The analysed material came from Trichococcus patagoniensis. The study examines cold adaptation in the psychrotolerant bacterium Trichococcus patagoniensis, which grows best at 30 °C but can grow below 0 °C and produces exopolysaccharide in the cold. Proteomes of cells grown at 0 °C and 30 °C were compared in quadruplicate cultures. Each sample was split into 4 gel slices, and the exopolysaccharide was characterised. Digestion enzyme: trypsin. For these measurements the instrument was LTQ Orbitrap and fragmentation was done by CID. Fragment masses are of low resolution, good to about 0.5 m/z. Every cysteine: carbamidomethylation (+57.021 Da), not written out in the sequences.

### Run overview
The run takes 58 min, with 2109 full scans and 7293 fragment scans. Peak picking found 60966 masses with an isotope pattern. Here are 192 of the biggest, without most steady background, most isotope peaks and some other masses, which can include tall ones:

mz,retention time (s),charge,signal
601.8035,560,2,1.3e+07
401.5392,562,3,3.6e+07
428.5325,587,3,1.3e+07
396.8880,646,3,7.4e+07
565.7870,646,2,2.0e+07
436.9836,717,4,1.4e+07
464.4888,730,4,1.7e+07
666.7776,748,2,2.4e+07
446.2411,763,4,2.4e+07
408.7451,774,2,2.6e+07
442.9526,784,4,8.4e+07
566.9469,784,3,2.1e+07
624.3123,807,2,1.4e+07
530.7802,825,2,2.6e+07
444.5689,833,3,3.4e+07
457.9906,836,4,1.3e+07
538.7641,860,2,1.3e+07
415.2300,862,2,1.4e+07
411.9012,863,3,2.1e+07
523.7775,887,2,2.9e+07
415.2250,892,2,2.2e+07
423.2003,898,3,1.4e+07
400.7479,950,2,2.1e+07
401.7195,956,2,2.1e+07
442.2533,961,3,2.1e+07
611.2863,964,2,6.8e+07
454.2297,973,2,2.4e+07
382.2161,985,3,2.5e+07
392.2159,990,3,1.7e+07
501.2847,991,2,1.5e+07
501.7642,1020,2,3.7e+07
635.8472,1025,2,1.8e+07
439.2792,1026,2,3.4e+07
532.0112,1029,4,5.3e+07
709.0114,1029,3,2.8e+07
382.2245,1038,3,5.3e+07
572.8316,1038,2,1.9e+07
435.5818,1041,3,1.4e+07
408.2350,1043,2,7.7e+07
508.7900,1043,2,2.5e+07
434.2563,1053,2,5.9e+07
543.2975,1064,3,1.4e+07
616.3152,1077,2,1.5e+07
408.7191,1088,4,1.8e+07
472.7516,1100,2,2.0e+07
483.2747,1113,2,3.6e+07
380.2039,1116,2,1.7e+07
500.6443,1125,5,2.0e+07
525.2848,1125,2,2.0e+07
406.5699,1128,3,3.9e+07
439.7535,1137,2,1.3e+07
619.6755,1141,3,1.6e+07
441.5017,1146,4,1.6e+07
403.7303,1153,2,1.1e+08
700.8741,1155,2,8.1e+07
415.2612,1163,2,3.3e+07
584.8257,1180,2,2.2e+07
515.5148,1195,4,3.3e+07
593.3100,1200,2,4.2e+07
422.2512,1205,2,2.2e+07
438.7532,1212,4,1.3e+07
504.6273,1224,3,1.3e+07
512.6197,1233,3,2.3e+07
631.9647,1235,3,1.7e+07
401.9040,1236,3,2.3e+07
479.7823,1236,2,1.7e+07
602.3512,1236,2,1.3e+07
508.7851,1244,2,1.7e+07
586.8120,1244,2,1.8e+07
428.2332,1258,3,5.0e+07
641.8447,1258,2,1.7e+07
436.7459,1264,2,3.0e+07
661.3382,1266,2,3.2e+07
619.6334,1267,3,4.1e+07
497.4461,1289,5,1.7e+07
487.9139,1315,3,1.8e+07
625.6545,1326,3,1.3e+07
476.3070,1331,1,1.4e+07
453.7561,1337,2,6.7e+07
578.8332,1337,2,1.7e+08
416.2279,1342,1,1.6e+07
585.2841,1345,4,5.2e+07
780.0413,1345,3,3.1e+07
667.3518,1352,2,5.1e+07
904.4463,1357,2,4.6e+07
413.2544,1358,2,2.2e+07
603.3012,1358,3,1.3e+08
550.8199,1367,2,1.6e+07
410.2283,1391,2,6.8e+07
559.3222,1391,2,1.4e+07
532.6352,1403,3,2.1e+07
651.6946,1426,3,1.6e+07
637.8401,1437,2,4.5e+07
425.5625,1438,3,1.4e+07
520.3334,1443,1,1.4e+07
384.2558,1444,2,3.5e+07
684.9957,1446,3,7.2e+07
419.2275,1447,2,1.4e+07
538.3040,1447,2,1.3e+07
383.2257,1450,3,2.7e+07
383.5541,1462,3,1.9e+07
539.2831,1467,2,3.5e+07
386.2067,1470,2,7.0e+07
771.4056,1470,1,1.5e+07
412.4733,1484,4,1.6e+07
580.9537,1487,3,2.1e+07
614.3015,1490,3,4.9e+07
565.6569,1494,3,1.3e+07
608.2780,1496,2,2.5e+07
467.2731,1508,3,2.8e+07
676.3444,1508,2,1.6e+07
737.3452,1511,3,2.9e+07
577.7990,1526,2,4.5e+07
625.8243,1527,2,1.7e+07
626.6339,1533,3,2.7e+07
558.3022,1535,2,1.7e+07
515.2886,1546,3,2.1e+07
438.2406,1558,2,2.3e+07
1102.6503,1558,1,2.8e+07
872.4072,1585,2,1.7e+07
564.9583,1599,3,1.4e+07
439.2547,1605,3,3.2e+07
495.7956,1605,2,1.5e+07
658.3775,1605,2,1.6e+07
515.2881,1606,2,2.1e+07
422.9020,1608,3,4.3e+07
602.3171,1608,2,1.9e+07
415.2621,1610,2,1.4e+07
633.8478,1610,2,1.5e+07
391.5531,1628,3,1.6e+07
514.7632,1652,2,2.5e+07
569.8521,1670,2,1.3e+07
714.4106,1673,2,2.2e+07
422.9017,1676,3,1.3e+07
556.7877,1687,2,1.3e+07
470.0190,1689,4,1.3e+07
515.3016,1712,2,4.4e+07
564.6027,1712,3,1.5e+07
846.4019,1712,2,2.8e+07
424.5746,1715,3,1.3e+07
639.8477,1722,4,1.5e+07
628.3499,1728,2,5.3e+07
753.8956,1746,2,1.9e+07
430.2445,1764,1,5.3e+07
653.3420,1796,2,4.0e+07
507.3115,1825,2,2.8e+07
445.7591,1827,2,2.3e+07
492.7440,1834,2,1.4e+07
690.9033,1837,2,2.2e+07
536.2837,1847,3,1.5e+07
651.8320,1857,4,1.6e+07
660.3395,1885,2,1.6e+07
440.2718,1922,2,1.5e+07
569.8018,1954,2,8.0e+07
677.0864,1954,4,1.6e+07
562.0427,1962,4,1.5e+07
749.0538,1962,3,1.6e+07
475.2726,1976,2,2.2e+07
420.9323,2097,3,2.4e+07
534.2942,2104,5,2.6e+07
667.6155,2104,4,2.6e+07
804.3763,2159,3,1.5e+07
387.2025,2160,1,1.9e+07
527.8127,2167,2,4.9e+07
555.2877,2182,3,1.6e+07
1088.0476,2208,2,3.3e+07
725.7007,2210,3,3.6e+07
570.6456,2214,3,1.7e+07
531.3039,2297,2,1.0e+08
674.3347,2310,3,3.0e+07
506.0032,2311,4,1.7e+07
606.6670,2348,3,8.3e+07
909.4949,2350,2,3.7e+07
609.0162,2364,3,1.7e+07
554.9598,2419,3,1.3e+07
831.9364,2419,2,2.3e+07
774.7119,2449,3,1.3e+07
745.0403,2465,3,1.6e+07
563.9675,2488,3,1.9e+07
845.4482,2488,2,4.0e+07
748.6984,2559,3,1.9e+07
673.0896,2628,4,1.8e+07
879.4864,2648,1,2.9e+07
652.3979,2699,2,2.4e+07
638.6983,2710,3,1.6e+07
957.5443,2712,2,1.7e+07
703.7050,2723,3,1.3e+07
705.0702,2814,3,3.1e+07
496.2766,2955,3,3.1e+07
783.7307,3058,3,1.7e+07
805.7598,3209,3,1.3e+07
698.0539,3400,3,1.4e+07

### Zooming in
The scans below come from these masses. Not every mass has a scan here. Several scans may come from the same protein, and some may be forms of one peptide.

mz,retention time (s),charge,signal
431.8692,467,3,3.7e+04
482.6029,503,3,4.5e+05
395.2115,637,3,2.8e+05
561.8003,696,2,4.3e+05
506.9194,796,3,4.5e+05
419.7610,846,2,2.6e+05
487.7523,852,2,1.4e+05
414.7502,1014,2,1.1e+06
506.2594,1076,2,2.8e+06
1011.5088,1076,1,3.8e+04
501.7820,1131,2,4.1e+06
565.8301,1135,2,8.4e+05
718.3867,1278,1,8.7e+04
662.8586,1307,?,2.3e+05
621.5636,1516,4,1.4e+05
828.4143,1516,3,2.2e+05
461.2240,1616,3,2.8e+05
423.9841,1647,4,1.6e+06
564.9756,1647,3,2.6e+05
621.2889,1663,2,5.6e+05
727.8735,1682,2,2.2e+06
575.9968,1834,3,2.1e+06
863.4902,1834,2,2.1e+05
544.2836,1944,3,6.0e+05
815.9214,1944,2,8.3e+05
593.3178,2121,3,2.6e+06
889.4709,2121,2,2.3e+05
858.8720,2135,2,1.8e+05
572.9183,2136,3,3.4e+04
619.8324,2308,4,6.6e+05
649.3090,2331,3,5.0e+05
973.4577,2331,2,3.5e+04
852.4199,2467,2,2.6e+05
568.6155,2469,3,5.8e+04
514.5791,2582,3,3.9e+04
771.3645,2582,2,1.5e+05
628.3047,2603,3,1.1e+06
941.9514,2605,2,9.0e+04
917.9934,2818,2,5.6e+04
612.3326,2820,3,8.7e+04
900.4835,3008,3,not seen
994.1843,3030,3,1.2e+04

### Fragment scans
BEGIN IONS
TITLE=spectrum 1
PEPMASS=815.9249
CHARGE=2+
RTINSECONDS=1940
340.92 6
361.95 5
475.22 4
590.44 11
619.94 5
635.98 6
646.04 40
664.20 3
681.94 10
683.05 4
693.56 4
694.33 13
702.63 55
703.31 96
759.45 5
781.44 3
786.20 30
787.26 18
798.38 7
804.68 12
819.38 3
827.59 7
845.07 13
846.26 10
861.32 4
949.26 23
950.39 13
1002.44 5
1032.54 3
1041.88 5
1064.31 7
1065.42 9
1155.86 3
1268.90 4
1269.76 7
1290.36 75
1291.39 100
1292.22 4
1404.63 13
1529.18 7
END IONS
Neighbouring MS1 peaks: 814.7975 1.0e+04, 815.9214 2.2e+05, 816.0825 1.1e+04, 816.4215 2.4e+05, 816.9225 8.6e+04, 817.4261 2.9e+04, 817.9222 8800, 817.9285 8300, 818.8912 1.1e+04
Sequences that fit:
1. ILNPEDYPVDLSQK [very strong]
Protein: Nicotinate phosphoribosyltransferase (C8U37_106171, A0A2T5IMK1)
Assigned peaks: b(3) 340.92, y(3) 361.95, y(5) 590.44, y(11)++ 646.04, b(6)-H2O 664.20, b(6) 681.94, b(6) isotope 683.05, y(12)++ 703.31, y(13)++ 759.45, y(7) 786.20, y(7) isotope 787.26, b(7) 845.07, y(8) 949.26, y(8) isotope 950.39, y(9) 1064.31, y(11) 1290.36, y(12) 1404.63

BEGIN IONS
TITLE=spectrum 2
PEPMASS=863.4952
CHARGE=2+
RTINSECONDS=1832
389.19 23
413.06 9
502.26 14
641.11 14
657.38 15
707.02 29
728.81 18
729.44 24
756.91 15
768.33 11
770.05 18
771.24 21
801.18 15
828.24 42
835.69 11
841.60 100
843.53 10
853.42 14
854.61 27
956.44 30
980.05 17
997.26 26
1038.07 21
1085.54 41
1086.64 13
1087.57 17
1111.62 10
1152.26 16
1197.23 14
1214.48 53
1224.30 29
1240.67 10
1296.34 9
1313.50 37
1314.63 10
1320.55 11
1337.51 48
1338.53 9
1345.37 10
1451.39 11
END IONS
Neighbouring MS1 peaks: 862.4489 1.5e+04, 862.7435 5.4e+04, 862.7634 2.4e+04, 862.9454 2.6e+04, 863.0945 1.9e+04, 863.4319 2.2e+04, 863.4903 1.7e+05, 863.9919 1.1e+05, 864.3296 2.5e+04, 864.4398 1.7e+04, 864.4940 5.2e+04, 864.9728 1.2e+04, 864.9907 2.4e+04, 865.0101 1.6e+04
Sequences that fit:
1. ALEVVEEKVNLINQK [very strong]
Protein: UDP-glucose 6-dehydrogenase (C8U37_10235, A0A2T5IQ34)
Assigned peaks: y(3) 389.19, b(4) 413.06, y(4) 502.26, b(6) 641.11, y(11)++ 657.38, y(12)++ 707.02, y(6) 729.44, b(7) 770.05, y(13)++ 771.24, y(7) 828.24, parent-H2O++ 854.61, y(8) 956.44, b(9) 997.26, y(9) 1085.54, y(9) isotope 1086.64, b(10) 1111.62, y(10) 1214.48, b(11) 1224.30, y(11) 1313.50, y(11) isotope 1314.63, b(12)-NH3 1320.55, b(12) 1337.51, b(12) isotope 1338.53, b(13) 1451.39

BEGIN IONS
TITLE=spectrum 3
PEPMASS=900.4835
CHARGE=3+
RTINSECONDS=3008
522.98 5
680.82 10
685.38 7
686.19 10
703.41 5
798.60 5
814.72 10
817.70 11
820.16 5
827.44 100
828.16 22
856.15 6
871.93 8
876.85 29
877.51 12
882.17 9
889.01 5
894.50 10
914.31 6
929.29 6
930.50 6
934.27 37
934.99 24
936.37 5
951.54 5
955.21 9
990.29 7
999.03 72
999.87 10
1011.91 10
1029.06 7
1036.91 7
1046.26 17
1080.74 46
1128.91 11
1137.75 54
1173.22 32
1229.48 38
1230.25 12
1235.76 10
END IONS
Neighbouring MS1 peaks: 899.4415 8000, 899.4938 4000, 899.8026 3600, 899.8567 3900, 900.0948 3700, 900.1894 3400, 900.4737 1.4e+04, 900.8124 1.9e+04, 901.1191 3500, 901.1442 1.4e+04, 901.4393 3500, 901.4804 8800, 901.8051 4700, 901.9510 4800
Sequences that fit:
1. QLLANYEDVPNNLIGAIVESNRTR [strong]
Protein: UDP-glucose 6-dehydrogenase (C8U37_10235, A0A2T5IQ34)
Assigned peaks: b(6)-H2O 685.38, b(12)++ or b(6)-NH3 686.19, b(6) 703.41, y(15)++ 827.44, b(15)++ 828.16, y(16)++ 876.85, parent-H2O+++ 894.50, b(8)-H2O 929.29, y(17)++ 934.27, y(18)++ 999.03, y(19)++ 1080.74, y(20)++ 1137.75, y(21)++ 1173.22, y(22)++ 1229.48

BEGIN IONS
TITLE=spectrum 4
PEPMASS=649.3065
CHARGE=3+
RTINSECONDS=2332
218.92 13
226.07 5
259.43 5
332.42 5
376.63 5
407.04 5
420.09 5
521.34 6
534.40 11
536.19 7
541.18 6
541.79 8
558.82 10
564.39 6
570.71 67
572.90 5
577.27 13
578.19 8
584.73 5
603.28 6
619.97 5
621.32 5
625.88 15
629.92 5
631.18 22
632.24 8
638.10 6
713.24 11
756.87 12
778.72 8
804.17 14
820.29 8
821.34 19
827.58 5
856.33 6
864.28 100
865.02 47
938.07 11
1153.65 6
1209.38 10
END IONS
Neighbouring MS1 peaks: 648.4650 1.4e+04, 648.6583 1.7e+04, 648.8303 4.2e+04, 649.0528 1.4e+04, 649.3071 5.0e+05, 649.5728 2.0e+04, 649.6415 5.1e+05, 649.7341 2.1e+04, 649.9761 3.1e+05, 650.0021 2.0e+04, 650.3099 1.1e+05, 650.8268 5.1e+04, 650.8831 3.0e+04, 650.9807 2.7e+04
Sequences that fit:
1. AFSEVQMSGLWDEYKR [strong]
Protein: Nicotinate phosphoribosyltransferase (C8U37_106171, A0A2T5IMK1)
Assigned peaks: b(2) 218.92, y(14)-H2O+++ 570.71, y(9)++ or y(4)-H2O 577.27, y(15)+++ 625.88, y(12)++ 756.87, y(13)++ 821.34, y(14)++ 864.28, y(15)++ 938.07, y(9) 1153.65

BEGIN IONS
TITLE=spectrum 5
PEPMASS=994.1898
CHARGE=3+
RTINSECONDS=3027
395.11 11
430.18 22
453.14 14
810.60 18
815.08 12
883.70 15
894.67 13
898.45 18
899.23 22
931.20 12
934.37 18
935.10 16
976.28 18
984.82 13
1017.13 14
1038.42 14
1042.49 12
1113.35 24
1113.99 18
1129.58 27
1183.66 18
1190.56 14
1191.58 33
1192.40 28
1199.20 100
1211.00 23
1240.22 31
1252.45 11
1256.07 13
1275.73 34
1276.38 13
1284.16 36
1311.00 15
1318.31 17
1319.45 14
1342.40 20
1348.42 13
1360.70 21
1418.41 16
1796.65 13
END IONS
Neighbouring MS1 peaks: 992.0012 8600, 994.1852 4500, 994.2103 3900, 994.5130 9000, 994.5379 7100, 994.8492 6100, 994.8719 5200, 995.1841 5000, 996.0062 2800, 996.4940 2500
Sequences that fit:
1. M(ox)VVLTYPNNPTGATYTQAEVEALAAVIK [strong]
2. QGVQGISDLITAPGYVNLDFADVKTVMK isolated at M+1 [very weak]
More than one peptide fits the precursor and some of the fragments.
Protein: Aminotransferase (C8U37_1308, A0A2T5I8U2)
Assigned peaks, taking the likeliest candidate: y(4) 430.18, b(8) or b(17)++ 934.37, y(10) 1042.49, y(11) 1113.35, y(22)++ 1129.58, y(23)++ 1211.00, b(23)++ 1240.22, b(24)++ 1275.73, y(25)++ 1318.31

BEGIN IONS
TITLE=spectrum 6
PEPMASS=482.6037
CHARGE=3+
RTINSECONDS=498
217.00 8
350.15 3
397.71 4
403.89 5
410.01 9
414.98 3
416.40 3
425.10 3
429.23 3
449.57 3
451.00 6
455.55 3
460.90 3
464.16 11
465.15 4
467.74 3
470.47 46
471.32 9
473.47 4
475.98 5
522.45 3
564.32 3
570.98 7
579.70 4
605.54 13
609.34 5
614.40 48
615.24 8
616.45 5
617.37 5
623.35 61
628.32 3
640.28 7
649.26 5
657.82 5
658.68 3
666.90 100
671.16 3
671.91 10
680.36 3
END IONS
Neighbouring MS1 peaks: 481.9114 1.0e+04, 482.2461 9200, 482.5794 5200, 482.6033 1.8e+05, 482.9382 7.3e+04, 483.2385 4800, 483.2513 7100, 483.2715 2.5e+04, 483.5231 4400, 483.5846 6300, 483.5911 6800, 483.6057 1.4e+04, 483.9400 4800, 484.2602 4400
Sequences that fit:
1. ISSNAEKVSTPGKK [very strong]
Protein: Nicotinate phosphoribosyltransferase (C8U37_106171, A0A2T5IMK1)
Assigned peaks: y(12)-H2O+++ 410.01, y(4) 429.23, y(12)-H2O++ 614.40, y(6) 617.37, y(12)++ 623.35, y(13)++ 666.90

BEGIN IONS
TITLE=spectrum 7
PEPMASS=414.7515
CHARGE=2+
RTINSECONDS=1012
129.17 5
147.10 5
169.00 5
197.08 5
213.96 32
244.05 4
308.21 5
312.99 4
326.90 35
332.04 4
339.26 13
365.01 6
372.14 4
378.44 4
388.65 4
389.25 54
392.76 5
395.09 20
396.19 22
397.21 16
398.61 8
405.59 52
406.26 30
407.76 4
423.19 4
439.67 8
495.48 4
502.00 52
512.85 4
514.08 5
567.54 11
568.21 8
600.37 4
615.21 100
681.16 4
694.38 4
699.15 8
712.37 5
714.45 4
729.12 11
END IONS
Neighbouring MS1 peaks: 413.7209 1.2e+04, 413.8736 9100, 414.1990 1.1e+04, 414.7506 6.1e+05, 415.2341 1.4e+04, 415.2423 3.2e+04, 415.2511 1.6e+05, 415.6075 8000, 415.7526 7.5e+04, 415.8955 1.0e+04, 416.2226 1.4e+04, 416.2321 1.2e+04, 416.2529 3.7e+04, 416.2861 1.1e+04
Relative to scan 2, this peptide measures about 897.49 Da lighter. Shared peaks include scan 2's y(3), y(4) and y(6). Shifted by that mass: that scan's b(10) to 213.96 (b(2) here), b(11) to 326.90 (b(3) here).
Sequences that fit:
1. VNLINQK [very strong]
Protein: UDP-glucose 6-dehydrogenase (C8U37_10235, A0A2T5IQ34)
Assigned peaks: y(1) 147.10, b(2)-NH3 197.08, b(2) 213.96, y(5)++ 308.21, b(3) 326.90, y(3)-NH3 372.14, y(3) 389.25, parent-H2O++ 405.59, b(4)-NH3 423.19, y(4) 502.00, y(5) 615.21, y(6)-NH3 712.37, y(6) 729.12

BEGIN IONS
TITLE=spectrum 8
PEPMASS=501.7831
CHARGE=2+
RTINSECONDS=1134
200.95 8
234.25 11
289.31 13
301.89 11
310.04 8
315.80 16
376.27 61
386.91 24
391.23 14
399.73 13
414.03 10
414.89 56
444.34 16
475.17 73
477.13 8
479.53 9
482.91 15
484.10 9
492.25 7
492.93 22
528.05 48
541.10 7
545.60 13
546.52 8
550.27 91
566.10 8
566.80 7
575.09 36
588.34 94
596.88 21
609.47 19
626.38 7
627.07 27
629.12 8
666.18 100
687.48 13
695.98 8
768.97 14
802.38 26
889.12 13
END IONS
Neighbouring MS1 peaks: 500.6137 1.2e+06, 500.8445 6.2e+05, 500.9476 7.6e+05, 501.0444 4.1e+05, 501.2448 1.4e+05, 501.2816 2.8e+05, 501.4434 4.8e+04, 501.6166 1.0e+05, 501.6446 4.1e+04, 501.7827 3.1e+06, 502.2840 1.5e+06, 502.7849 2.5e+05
Sequences that fit:
1. ISDVIVSNR [very strong]
Protein: UDP-glucose 6-dehydrogenase (C8U37_10235, A0A2T5IQ34)
Assigned peaks: b(2) 200.95, y(2) 289.31, y(3) 376.27, b(4) 414.89, y(4) 475.17, parent-H2O++ 492.93, b(5) 528.05, y(5) 588.34, y(6) 687.48, y(7) 802.38

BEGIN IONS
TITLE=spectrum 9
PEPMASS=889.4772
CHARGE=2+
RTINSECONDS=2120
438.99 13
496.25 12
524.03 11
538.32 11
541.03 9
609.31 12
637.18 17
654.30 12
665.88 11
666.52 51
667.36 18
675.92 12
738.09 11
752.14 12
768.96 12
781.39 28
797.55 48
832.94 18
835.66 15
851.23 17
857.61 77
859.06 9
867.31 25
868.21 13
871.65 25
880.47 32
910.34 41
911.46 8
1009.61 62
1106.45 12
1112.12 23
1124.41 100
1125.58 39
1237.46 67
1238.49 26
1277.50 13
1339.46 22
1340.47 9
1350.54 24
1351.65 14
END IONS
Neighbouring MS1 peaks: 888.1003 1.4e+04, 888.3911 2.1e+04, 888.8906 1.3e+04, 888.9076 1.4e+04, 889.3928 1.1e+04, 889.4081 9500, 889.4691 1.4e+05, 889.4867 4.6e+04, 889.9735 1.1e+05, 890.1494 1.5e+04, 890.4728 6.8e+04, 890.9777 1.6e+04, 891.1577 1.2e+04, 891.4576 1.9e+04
Sequences that fit:
1. LANELLDVEDKVYTR [very strong]
Protein: UDP-glucose 6-dehydrogenase (C8U37_10235, A0A2T5IQ34)
Assigned peaks: y(3) 438.99, y(8)-H2O++ 496.25, b(5)-NH3 524.03, y(4) 538.32, b(5) 541.03, b(6)-NH3 637.18, b(6) 654.30, y(5) 666.52, y(5) isotope 667.36, y(11)++ 675.92, y(6) 781.39, y(13)++ 797.55, y(14)++ 832.94, b(8)-NH3 851.23, parent-H2O++ 880.47, y(7) 910.34, y(7) isotope 911.46, y(8) 1009.61, y(9)-H2O 1106.45, y(9) 1124.41, y(9) isotope 1125.58, y(10) 1237.46, y(10) isotope 1238.49, b(12) 1339.46, b(12) isotope 1340.47, y(11) 1350.54, y(11) isotope 1351.65

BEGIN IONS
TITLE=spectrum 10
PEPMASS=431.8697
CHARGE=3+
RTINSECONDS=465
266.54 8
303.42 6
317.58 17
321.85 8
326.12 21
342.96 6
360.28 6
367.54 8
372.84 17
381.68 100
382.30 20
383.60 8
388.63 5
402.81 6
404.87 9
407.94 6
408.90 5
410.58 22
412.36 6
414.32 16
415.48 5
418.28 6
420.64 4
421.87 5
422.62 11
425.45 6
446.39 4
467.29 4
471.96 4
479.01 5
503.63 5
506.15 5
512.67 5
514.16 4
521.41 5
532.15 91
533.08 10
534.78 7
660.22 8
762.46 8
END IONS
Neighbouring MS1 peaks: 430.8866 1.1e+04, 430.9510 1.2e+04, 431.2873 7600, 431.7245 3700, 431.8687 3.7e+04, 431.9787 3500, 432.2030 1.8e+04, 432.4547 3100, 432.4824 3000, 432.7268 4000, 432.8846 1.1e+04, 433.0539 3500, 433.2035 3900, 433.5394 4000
Sequences that fit:
1. AGHHCAQPLM(ox)R [strong]
Protein: cysteine desulfurase (C8U37_1128, A0A2T5IIS8)
Assigned peaks: b(6)++ 317.58, y(2) 321.85, b(7)-H2O++ 372.84, b(7)++ 381.68, y(4) 532.15, y(4) isotope 533.08, y(5) 660.22

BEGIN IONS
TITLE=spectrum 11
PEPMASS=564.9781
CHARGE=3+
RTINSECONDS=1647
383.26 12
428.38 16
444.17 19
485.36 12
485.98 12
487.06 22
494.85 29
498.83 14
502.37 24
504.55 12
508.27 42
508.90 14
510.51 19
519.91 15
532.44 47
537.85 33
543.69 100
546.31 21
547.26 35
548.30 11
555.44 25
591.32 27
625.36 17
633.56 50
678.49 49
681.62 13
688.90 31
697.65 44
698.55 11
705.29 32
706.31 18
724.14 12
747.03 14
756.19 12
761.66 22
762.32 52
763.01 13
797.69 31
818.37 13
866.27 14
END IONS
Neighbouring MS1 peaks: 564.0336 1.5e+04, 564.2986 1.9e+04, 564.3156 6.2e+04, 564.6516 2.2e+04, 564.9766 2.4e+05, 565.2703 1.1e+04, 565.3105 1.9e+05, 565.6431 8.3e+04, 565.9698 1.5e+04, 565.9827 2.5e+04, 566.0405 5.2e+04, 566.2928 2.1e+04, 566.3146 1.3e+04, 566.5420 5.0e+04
Sequences that fit:
1. VAKEM(ox)GDKINFLGVR [very strong]
Protein: Nicotinate phosphoribosyltransferase (C8U37_106171, A0A2T5IMK1)
Assigned peaks: b(4) 428.38, y(4) 444.17, b(9)++ 494.85, y(13)+++ 508.27, y(5) 591.32, b(11)++ 625.36, y(11)++ 633.56, y(12)++ 697.65, y(6) 705.29, y(6) isotope 706.31, y(13)++ 762.32, y(14)++ 797.69, y(7) 818.37

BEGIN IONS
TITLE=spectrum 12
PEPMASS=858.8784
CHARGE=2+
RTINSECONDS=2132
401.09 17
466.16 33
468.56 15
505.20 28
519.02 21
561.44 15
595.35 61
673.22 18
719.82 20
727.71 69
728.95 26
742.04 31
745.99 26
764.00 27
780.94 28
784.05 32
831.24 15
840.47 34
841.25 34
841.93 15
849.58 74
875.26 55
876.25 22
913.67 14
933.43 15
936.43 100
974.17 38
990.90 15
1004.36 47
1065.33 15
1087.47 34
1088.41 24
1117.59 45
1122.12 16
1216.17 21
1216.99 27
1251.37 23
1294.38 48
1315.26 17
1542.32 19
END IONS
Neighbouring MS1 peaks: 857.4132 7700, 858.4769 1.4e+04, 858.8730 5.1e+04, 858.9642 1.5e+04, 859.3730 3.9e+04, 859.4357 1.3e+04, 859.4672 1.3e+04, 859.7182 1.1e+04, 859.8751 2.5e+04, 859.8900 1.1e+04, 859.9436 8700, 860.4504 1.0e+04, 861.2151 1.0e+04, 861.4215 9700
Sequences that fit:
1. YVCNDEPLMEFGSR [very strong]
Protein: Nicotinate phosphoribosyltransferase (C8U37_106171, A0A2T5IMK1)
Assigned peaks: y(4) 466.16, y(8)++ 468.56, b(4)-H2O 519.02, y(5) 595.35, y(12)++ 727.71, b(6)-NH3 764.00, b(6) 780.94, parent-H2O++ 849.58, y(8) 936.43, y(9) 1065.33, b(10) 1251.37, y(11) 1294.38, b(13) 1542.32

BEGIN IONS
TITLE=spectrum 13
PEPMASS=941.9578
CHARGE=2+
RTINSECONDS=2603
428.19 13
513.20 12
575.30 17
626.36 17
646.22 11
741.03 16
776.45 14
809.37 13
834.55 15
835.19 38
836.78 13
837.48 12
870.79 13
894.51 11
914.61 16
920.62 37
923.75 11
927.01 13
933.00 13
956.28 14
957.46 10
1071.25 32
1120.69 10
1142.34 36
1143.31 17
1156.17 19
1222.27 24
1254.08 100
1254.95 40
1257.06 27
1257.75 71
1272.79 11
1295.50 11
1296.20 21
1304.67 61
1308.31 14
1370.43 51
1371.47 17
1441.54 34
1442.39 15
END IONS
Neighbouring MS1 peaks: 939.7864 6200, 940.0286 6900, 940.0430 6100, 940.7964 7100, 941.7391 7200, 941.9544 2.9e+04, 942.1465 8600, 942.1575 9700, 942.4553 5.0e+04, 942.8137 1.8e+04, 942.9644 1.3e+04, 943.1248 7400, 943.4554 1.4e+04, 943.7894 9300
Sequences that fit:
1. VDVQALDADFYAFSGHK [very strong]
Protein: cysteine desulfurase (C8U37_1128, A0A2T5IIS8)
Assigned peaks: y(4) 428.19, b(5) 513.20, y(5) 575.30, b(6) 626.36, y(6) 646.22, b(7) 741.03, y(7) 809.37, y(15)++ 835.19, parent-H2O++ 933.00, y(8) 956.28, y(8) isotope 957.46, y(9) 1071.25, y(10) 1142.34, y(10) isotope 1143.31, y(11) 1257.75, b(12) 1308.31, y(12) 1370.43, y(12) isotope 1371.47, y(13) 1441.54, y(13) isotope 1442.39

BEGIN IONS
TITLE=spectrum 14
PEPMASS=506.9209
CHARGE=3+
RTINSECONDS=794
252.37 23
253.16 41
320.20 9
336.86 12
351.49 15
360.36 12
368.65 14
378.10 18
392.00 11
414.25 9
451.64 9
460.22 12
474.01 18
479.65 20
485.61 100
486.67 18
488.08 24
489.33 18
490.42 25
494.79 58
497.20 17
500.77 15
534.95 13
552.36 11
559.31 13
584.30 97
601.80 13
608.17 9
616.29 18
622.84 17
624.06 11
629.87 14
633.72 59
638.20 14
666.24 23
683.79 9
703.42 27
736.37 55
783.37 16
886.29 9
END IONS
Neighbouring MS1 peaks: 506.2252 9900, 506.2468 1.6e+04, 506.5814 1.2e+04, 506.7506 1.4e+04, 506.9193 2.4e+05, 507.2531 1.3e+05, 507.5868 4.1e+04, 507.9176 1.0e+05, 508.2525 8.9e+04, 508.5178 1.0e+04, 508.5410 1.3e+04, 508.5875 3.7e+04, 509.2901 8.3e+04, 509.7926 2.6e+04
Sequences that fit:
1. DHVANM(ox)VLQHNPK [very strong]
Protein: UDP-glucose 6-dehydrogenase (C8U37_10235, A0A2T5IQ34)
Assigned peaks: b(2) 253.16, y(6)++ 368.65, b(7)++ 392.00, y(10)++ 584.30, y(11)++ 633.72, b(11)++ 638.20, b(6)-H2O 666.24, y(6) 736.37, b(7) 783.37

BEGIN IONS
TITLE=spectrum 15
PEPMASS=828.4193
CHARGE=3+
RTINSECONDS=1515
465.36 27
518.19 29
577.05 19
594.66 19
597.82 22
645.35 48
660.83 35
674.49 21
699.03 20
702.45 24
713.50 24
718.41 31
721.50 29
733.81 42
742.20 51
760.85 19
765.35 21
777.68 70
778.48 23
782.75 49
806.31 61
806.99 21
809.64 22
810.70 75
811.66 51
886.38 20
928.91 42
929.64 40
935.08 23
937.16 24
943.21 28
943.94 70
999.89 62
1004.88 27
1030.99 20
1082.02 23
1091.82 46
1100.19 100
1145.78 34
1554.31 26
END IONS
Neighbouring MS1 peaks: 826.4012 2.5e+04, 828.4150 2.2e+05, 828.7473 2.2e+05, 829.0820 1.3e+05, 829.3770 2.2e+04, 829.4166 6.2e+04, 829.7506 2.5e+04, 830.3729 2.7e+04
Sequences that fit:
1. AAAAEALNQNQTHYAPSAGVLETR [strong]
Protein: Aminotransferase (C8U37_1308, A0A2T5I8U2)
Assigned peaks: y(9)++ 465.36, y(4) 518.19, b(13)++ 660.83, y(6) 674.49, b(14)++ 742.20, y(14)++ 765.35, b(15)++ 777.68, y(16)++ 886.38, y(9) 929.64, y(17)++ 943.94, y(18)++ 999.89, b(21)-H2O++ 1030.99, y(20)++ 1100.19

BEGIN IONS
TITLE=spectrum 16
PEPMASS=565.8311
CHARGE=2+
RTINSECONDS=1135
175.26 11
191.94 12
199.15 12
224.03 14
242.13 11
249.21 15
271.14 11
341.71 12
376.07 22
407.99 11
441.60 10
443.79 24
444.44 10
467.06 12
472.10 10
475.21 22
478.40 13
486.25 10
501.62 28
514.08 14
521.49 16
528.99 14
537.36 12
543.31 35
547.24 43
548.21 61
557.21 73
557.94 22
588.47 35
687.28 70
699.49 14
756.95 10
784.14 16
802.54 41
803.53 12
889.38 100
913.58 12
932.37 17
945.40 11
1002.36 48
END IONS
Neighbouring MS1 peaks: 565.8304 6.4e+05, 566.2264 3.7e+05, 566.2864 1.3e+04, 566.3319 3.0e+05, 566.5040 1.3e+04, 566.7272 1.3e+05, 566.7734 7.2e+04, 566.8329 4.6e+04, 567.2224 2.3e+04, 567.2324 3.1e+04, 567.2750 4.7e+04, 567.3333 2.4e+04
Relative to scan 8, the neutral mass is about 128.10 Da heavier. Shared peaks include that scan's y(3), y(4), y(5), y(6) and y(7). Shifted by that mass: that scan's b(4) to 543.31 (b(5) here).
Sequences that fit:
1. KISDVIVSNR [very strong]
Protein: UDP-glucose 6-dehydrogenase (C8U37_10235, A0A2T5IQ34)
Assigned peaks: y(1) 175.26, b(2)-H2O 224.03, b(2) 242.13, y(2)-H2O 271.14, y(3) 376.07, y(4) 475.21, y(9)++ 501.62, b(5) 543.31, parent-H2O++ 557.21, y(5) 588.47, y(6) 687.28, y(7) 802.54, y(7) isotope 803.53, y(8) 889.38, y(9) 1002.36

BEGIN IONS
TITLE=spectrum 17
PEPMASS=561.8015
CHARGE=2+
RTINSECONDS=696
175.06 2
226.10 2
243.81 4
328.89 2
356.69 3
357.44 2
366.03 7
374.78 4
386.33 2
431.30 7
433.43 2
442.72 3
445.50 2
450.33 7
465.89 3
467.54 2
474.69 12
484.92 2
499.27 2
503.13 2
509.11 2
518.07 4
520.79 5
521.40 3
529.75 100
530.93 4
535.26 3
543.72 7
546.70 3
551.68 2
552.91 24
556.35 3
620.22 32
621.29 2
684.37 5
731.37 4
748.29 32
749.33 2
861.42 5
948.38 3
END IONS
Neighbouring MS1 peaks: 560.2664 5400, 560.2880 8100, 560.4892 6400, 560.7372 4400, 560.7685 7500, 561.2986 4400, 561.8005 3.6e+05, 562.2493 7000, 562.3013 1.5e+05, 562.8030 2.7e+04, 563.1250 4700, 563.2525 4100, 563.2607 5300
Sequences that fit:
1. SSSIQGIM(ox)KR [very strong]
Protein: UDP-glucose 6-dehydrogenase (C8U37_10235, A0A2T5IQ34)
Assigned peaks: y(6)++ 374.78, y(7)++ 431.30, y(8)++ or b(9)++ 474.69, b(5) 503.13, parent-H2O++ 552.91, y(5) 620.22, y(5) isotope 621.29, y(6)-NH3 731.37, y(6) 748.29, y(6) isotope 749.33, y(7) 861.42

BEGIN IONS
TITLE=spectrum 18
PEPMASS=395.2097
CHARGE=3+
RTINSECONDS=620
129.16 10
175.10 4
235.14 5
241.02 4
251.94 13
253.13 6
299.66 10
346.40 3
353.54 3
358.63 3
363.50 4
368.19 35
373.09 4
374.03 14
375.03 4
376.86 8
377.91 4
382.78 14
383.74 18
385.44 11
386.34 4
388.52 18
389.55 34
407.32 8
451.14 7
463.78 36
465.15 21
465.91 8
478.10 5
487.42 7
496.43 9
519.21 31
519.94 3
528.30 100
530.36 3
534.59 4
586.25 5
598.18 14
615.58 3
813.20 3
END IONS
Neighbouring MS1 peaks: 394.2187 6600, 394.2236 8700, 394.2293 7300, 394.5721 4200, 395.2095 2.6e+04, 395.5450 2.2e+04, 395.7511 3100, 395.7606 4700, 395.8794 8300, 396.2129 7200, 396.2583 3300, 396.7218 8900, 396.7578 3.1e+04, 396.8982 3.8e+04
Sequences that fit:
1. KEISKFM(ox)ER [very strong]
Protein: Aminotransferase (C8U37_1308, A0A2T5I8U2)
Assigned peaks: y(1) 175.10, b(2)-NH3 241.02, y(4)++ 299.66, parent-H2O+++ 389.55, y(6)++ 407.32, y(3) 451.14, y(7)++ 463.78, b(8)-H2O++ 496.43, y(8)-H2O++ 519.21, y(8)++ 528.30, b(5) 586.25, y(4) 598.18, y(6) 813.20

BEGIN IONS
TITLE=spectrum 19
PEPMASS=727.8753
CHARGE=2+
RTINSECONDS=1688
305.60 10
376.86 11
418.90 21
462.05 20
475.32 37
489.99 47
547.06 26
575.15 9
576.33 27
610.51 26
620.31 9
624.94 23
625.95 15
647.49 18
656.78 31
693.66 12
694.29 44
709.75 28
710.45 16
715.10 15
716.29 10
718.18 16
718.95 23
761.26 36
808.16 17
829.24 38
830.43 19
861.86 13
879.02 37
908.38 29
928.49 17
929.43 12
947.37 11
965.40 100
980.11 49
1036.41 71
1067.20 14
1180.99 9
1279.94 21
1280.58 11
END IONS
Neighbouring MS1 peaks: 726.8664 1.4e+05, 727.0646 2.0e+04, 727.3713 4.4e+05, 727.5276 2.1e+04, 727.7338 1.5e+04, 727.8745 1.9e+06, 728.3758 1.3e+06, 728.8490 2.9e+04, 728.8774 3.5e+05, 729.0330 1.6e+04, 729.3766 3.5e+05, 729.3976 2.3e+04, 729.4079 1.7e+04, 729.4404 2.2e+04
Sequences that fit:
1. AAYIAGFNATSNVR [very strong]
Protein: Nicotinate phosphoribosyltransferase (C8U37_106171, A0A2T5IMK1)
Assigned peaks: b(4) 418.90, a(5) 462.05, y(4) 475.32, b(5) 489.99, b(6) 547.06, y(11)++ 575.15, y(5) 576.33, y(12)++ 656.78, b(7) 694.29, parent-H2O++ 718.95, y(7) 761.26, b(8) 808.16, y(8) 908.38, y(9)-H2O 947.37, y(9) 965.40, y(10) 1036.41, b(11) 1067.20, b(13) 1280.58

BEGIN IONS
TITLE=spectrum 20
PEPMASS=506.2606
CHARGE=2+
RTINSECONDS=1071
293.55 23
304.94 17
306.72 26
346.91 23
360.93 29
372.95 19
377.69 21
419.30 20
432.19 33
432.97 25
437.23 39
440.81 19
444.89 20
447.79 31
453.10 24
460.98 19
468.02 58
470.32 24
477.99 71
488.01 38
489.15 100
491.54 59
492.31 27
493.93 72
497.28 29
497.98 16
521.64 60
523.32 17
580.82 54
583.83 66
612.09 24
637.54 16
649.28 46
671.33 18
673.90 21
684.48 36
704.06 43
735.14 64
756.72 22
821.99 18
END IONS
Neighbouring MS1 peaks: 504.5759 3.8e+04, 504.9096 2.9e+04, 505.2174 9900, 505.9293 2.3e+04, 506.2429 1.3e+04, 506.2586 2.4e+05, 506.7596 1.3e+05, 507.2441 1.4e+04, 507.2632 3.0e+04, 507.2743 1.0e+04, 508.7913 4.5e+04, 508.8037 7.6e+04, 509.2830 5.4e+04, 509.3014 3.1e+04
Sequences that fit:
1. YLDVSSTAR [strong]
Protein: cysteine desulfurase (C8U37_1128, A0A2T5IIS8)
Assigned peaks: parent-H2O++ 497.28, y(7) 735.14

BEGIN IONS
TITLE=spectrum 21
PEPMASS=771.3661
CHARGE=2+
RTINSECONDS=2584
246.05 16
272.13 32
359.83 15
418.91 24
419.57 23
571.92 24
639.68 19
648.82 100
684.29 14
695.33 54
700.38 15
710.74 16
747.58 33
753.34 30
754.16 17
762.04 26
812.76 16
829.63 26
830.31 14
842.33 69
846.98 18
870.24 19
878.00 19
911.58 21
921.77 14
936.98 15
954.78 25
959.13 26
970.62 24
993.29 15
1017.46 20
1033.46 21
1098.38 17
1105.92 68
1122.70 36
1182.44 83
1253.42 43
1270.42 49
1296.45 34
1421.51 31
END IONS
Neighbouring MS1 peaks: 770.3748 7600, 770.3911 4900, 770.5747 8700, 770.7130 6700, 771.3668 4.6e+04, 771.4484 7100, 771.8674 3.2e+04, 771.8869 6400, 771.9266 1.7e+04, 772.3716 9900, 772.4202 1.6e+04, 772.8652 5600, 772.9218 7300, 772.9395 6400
Sequences that fit:
1. MNNPDGAFYLFPR [very strong]
Protein: Aminotransferase (C8U37_1308, A0A2T5I8U2)
Assigned peaks: b(2) 246.05, y(2) 272.13, b(3) 359.83, y(3) 418.91, b(5) 571.92, y(11)-H2O++ 639.68, y(11)++ 648.82, y(5) 695.33, b(7) 700.38, parent-H2O++ 762.04, b(8)-NH3 830.31, y(6) 842.33, b(8) 846.98, y(8) 970.62, b(9)-NH3 993.29, y(10) 1182.44, b(11)-NH3 1253.42, b(11) 1270.42, y(11) 1296.45

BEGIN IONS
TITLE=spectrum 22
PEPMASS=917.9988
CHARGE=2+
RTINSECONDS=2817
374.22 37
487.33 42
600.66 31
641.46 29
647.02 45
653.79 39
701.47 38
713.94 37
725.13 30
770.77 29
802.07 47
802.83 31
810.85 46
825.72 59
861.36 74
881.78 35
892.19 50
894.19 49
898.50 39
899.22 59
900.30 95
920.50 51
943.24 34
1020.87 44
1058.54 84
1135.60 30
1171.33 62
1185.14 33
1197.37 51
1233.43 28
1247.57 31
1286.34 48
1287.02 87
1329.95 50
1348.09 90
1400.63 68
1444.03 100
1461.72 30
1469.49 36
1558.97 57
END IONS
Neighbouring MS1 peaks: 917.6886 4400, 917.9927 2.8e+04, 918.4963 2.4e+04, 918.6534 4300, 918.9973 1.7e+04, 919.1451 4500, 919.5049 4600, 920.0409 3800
Sequences that fit:
1. IYASNDLDELTILNLK [very strong]
Protein: Nicotinate phosphoribosyltransferase (C8U37_106171, A0A2T5IMK1)
Assigned peaks: y(3) 374.22, y(4) 487.33, y(6) 701.47, y(14)-H2O++ 770.77, y(15)++ 861.36, b(8) 892.19, y(8) 943.24, y(9) 1058.54, y(12) 1400.63, b(13) 1461.72, y(14) 1558.97

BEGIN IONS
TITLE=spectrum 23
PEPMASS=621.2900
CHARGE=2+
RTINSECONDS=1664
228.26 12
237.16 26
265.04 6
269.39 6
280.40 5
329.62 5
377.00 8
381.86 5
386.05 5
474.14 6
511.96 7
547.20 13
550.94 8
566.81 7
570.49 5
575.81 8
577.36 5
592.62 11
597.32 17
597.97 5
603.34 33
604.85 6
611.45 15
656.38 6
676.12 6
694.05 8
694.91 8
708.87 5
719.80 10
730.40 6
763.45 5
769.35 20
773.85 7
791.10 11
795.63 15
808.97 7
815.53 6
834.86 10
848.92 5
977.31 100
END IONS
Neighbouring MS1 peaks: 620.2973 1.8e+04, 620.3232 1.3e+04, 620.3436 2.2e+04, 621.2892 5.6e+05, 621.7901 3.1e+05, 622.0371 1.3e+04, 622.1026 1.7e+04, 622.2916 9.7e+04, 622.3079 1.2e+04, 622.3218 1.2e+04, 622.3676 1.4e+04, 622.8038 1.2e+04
Sequences that fit:
1. TYWDEGITEK [very strong]
Protein: Nicotinate phosphoribosyltransferase (C8U37_106171, A0A2T5IMK1)
Assigned peaks: y(3) 377.00, y(5) 547.20, y(6) 676.12, b(5) 694.91, y(7) 791.10, y(8) 977.31

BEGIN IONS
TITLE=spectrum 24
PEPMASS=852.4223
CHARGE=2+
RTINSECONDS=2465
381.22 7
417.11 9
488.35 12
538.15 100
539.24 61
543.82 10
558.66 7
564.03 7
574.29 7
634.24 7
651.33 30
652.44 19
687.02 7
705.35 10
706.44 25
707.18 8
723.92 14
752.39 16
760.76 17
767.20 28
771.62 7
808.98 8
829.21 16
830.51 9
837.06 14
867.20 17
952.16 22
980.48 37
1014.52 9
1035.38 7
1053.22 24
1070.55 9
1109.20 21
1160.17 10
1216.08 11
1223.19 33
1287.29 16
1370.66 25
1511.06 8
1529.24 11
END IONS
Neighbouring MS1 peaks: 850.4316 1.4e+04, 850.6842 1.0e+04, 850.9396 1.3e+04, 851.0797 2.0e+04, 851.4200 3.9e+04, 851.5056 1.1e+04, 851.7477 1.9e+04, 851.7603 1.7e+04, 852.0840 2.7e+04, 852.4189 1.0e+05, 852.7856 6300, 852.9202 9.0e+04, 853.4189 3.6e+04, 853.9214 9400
Sequences that fit:
1. VAYFNELDTYAEIR [very strong]
Protein: UDP-glucose 6-dehydrogenase (C8U37_10235, A0A2T5IQ34)
Assigned peaks: y(3) 417.11, y(5)-NH3 634.24, y(5) 651.33, b(6)-NH3 707.18, b(6) 723.92, y(6) 752.39, y(12)++ 767.20, b(7) 837.06, y(7) 867.20, b(8) 952.16, y(8) 980.48, b(9)-H2O 1035.38, b(9) 1053.22, y(9) 1109.20, b(10) 1216.08, y(10) 1223.19, b(11) 1287.29, b(13) 1529.24

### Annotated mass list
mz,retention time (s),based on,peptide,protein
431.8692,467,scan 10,AGHHCAQPLM(ox)R,cysteine desulfurase (A0A2T5IIS8)
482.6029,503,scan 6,ISSNAEKVSTPGKK,Nicotinate phosphoribosyltransferase (A0A2T5IMK1)
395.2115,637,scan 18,KEISKFM(ox)ER,Aminotransferase (A0A2T5I8U2)
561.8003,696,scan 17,SSSIQGIM(ox)KR,UDP-glucose 6-dehydrogenase (A0A2T5IQ34)
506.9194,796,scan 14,DHVANM(ox)VLQHNPK,UDP-glucose 6-dehydrogenase (A0A2T5IQ34)
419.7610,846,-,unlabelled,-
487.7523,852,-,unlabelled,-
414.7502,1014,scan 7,VNLINQK,UDP-glucose 6-dehydrogenase (A0A2T5IQ34)
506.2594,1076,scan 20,YLDVSSTAR,cysteine desulfurase (A0A2T5IIS8)
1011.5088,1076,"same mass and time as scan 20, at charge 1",YLDVSSTAR,cysteine desulfurase (A0A2T5IIS8)
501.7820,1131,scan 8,ISDVIVSNR,UDP-glucose 6-dehydrogenase (A0A2T5IQ34)
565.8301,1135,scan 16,KISDVIVSNR,UDP-glucose 6-dehydrogenase (A0A2T5IQ34)
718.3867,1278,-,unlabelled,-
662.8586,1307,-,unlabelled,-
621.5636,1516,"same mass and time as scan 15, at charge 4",AAAAEALNQNQTHYAPSAGVLETR,Aminotransferase (A0A2T5I8U2)
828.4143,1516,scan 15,AAAAEALNQNQTHYAPSAGVLETR,Aminotransferase (A0A2T5I8U2)
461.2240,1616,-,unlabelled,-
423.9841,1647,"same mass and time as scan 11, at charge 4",VAKEM(ox)GDKINFLGVR,Nicotinate phosphoribosyltransferase (A0A2T5IMK1)
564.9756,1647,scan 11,VAKEM(ox)GDKINFLGVR,Nicotinate phosphoribosyltransferase (A0A2T5IMK1)
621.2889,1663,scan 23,TYWDEGITEK,Nicotinate phosphoribosyltransferase (A0A2T5IMK1)
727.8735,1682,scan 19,AAYIAGFNATSNVR,Nicotinate phosphoribosyltransferase (A0A2T5IMK1)
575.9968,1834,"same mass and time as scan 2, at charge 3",ALEVVEEKVNLINQK,UDP-glucose 6-dehydrogenase (A0A2T5IQ34)
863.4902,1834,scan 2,ALEVVEEKVNLINQK,UDP-glucose 6-dehydrogenase (A0A2T5IQ34)
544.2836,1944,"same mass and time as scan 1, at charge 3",ILNPEDYPVDLSQK,Nicotinate phosphoribosyltransferase (A0A2T5IMK1)
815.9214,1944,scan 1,ILNPEDYPVDLSQK,Nicotinate phosphoribosyltransferase (A0A2T5IMK1)
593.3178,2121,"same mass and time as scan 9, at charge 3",LANELLDVEDKVYTR,UDP-glucose 6-dehydrogenase (A0A2T5IQ34)
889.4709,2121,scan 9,LANELLDVEDKVYTR,UDP-glucose 6-dehydrogenase (A0A2T5IQ34)
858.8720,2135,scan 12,YVCNDEPLMEFGSR,Nicotinate phosphoribosyltransferase (A0A2T5IMK1)
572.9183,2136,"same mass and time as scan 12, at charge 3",YVCNDEPLMEFGSR,Nicotinate phosphoribosyltransferase (A0A2T5IMK1)
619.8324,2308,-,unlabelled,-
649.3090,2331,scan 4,AFSEVQMSGLWDEYKR,Nicotinate phosphoribosyltransferase (A0A2T5IMK1)
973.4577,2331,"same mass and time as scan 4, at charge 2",AFSEVQMSGLWDEYKR,Nicotinate phosphoribosyltransferase (A0A2T5IMK1)
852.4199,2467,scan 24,VAYFNELDTYAEIR,UDP-glucose 6-dehydrogenase (A0A2T5IQ34)
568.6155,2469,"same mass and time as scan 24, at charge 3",VAYFNELDTYAEIR,UDP-glucose 6-dehydrogenase (A0A2T5IQ34)
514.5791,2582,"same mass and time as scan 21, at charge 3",MNNPDGAFYLFPR,Aminotransferase (A0A2T5I8U2)
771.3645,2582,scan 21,MNNPDGAFYLFPR,Aminotransferase (A0A2T5I8U2)
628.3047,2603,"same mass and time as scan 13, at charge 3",VDVQALDADFYAFSGHK,cysteine desulfurase (A0A2T5IIS8)
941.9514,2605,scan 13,VDVQALDADFYAFSGHK,cysteine desulfurase (A0A2T5IIS8)
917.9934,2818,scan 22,IYASNDLDELTILNLK,Nicotinate phosphoribosyltransferase (A0A2T5IMK1)
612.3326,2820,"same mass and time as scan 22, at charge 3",IYASNDLDELTILNLK,Nicotinate phosphoribosyltransferase (A0A2T5IMK1)
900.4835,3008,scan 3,QLLANYEDVPNNLIGAIVESNRTR,UDP-glucose 6-dehydrogenase (A0A2T5IQ34)
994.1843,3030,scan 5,M(ox)VVLTYPNNPTGATYTQAEVEALAAVIK,Aminotransferase (A0A2T5I8U2)

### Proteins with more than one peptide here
- Scans 1, 4, 6, 11, 12, 19, 22 and 23: 8 peptides of Nicotinate phosphoribosyltransferase (C8U37_106171, A0A2T5IMK1). These scans cover residues 24-33, 150-163, 177-190, 248-262, 289-304, 350-363 and 438-467 of its 494 residues.
- Scans 2, 3, 7, 8, 9, 14, 16, 17 and 24: 9 peptides of UDP-glucose 6-dehydrogenase (C8U37_10235, A0A2T5IQ34). These scans cover residues 28-42, 209-222, 261-284, 286-298, 316-325 and 359-383 of its 389 residues.
- Scans 5, 15, 18 and 21: 4 peptides of Aminotransferase (C8U37_1308, A0A2T5I8U2). These scans cover residues 48-80, 166-193 and 310-322 of its 388 residues.
- Scans 10, 13 and 20: 3 peptides of cysteine desulfurase (C8U37_1128, A0A2T5IIS8). These scans cover residues 209-225 and 361-380 of its 411 residues.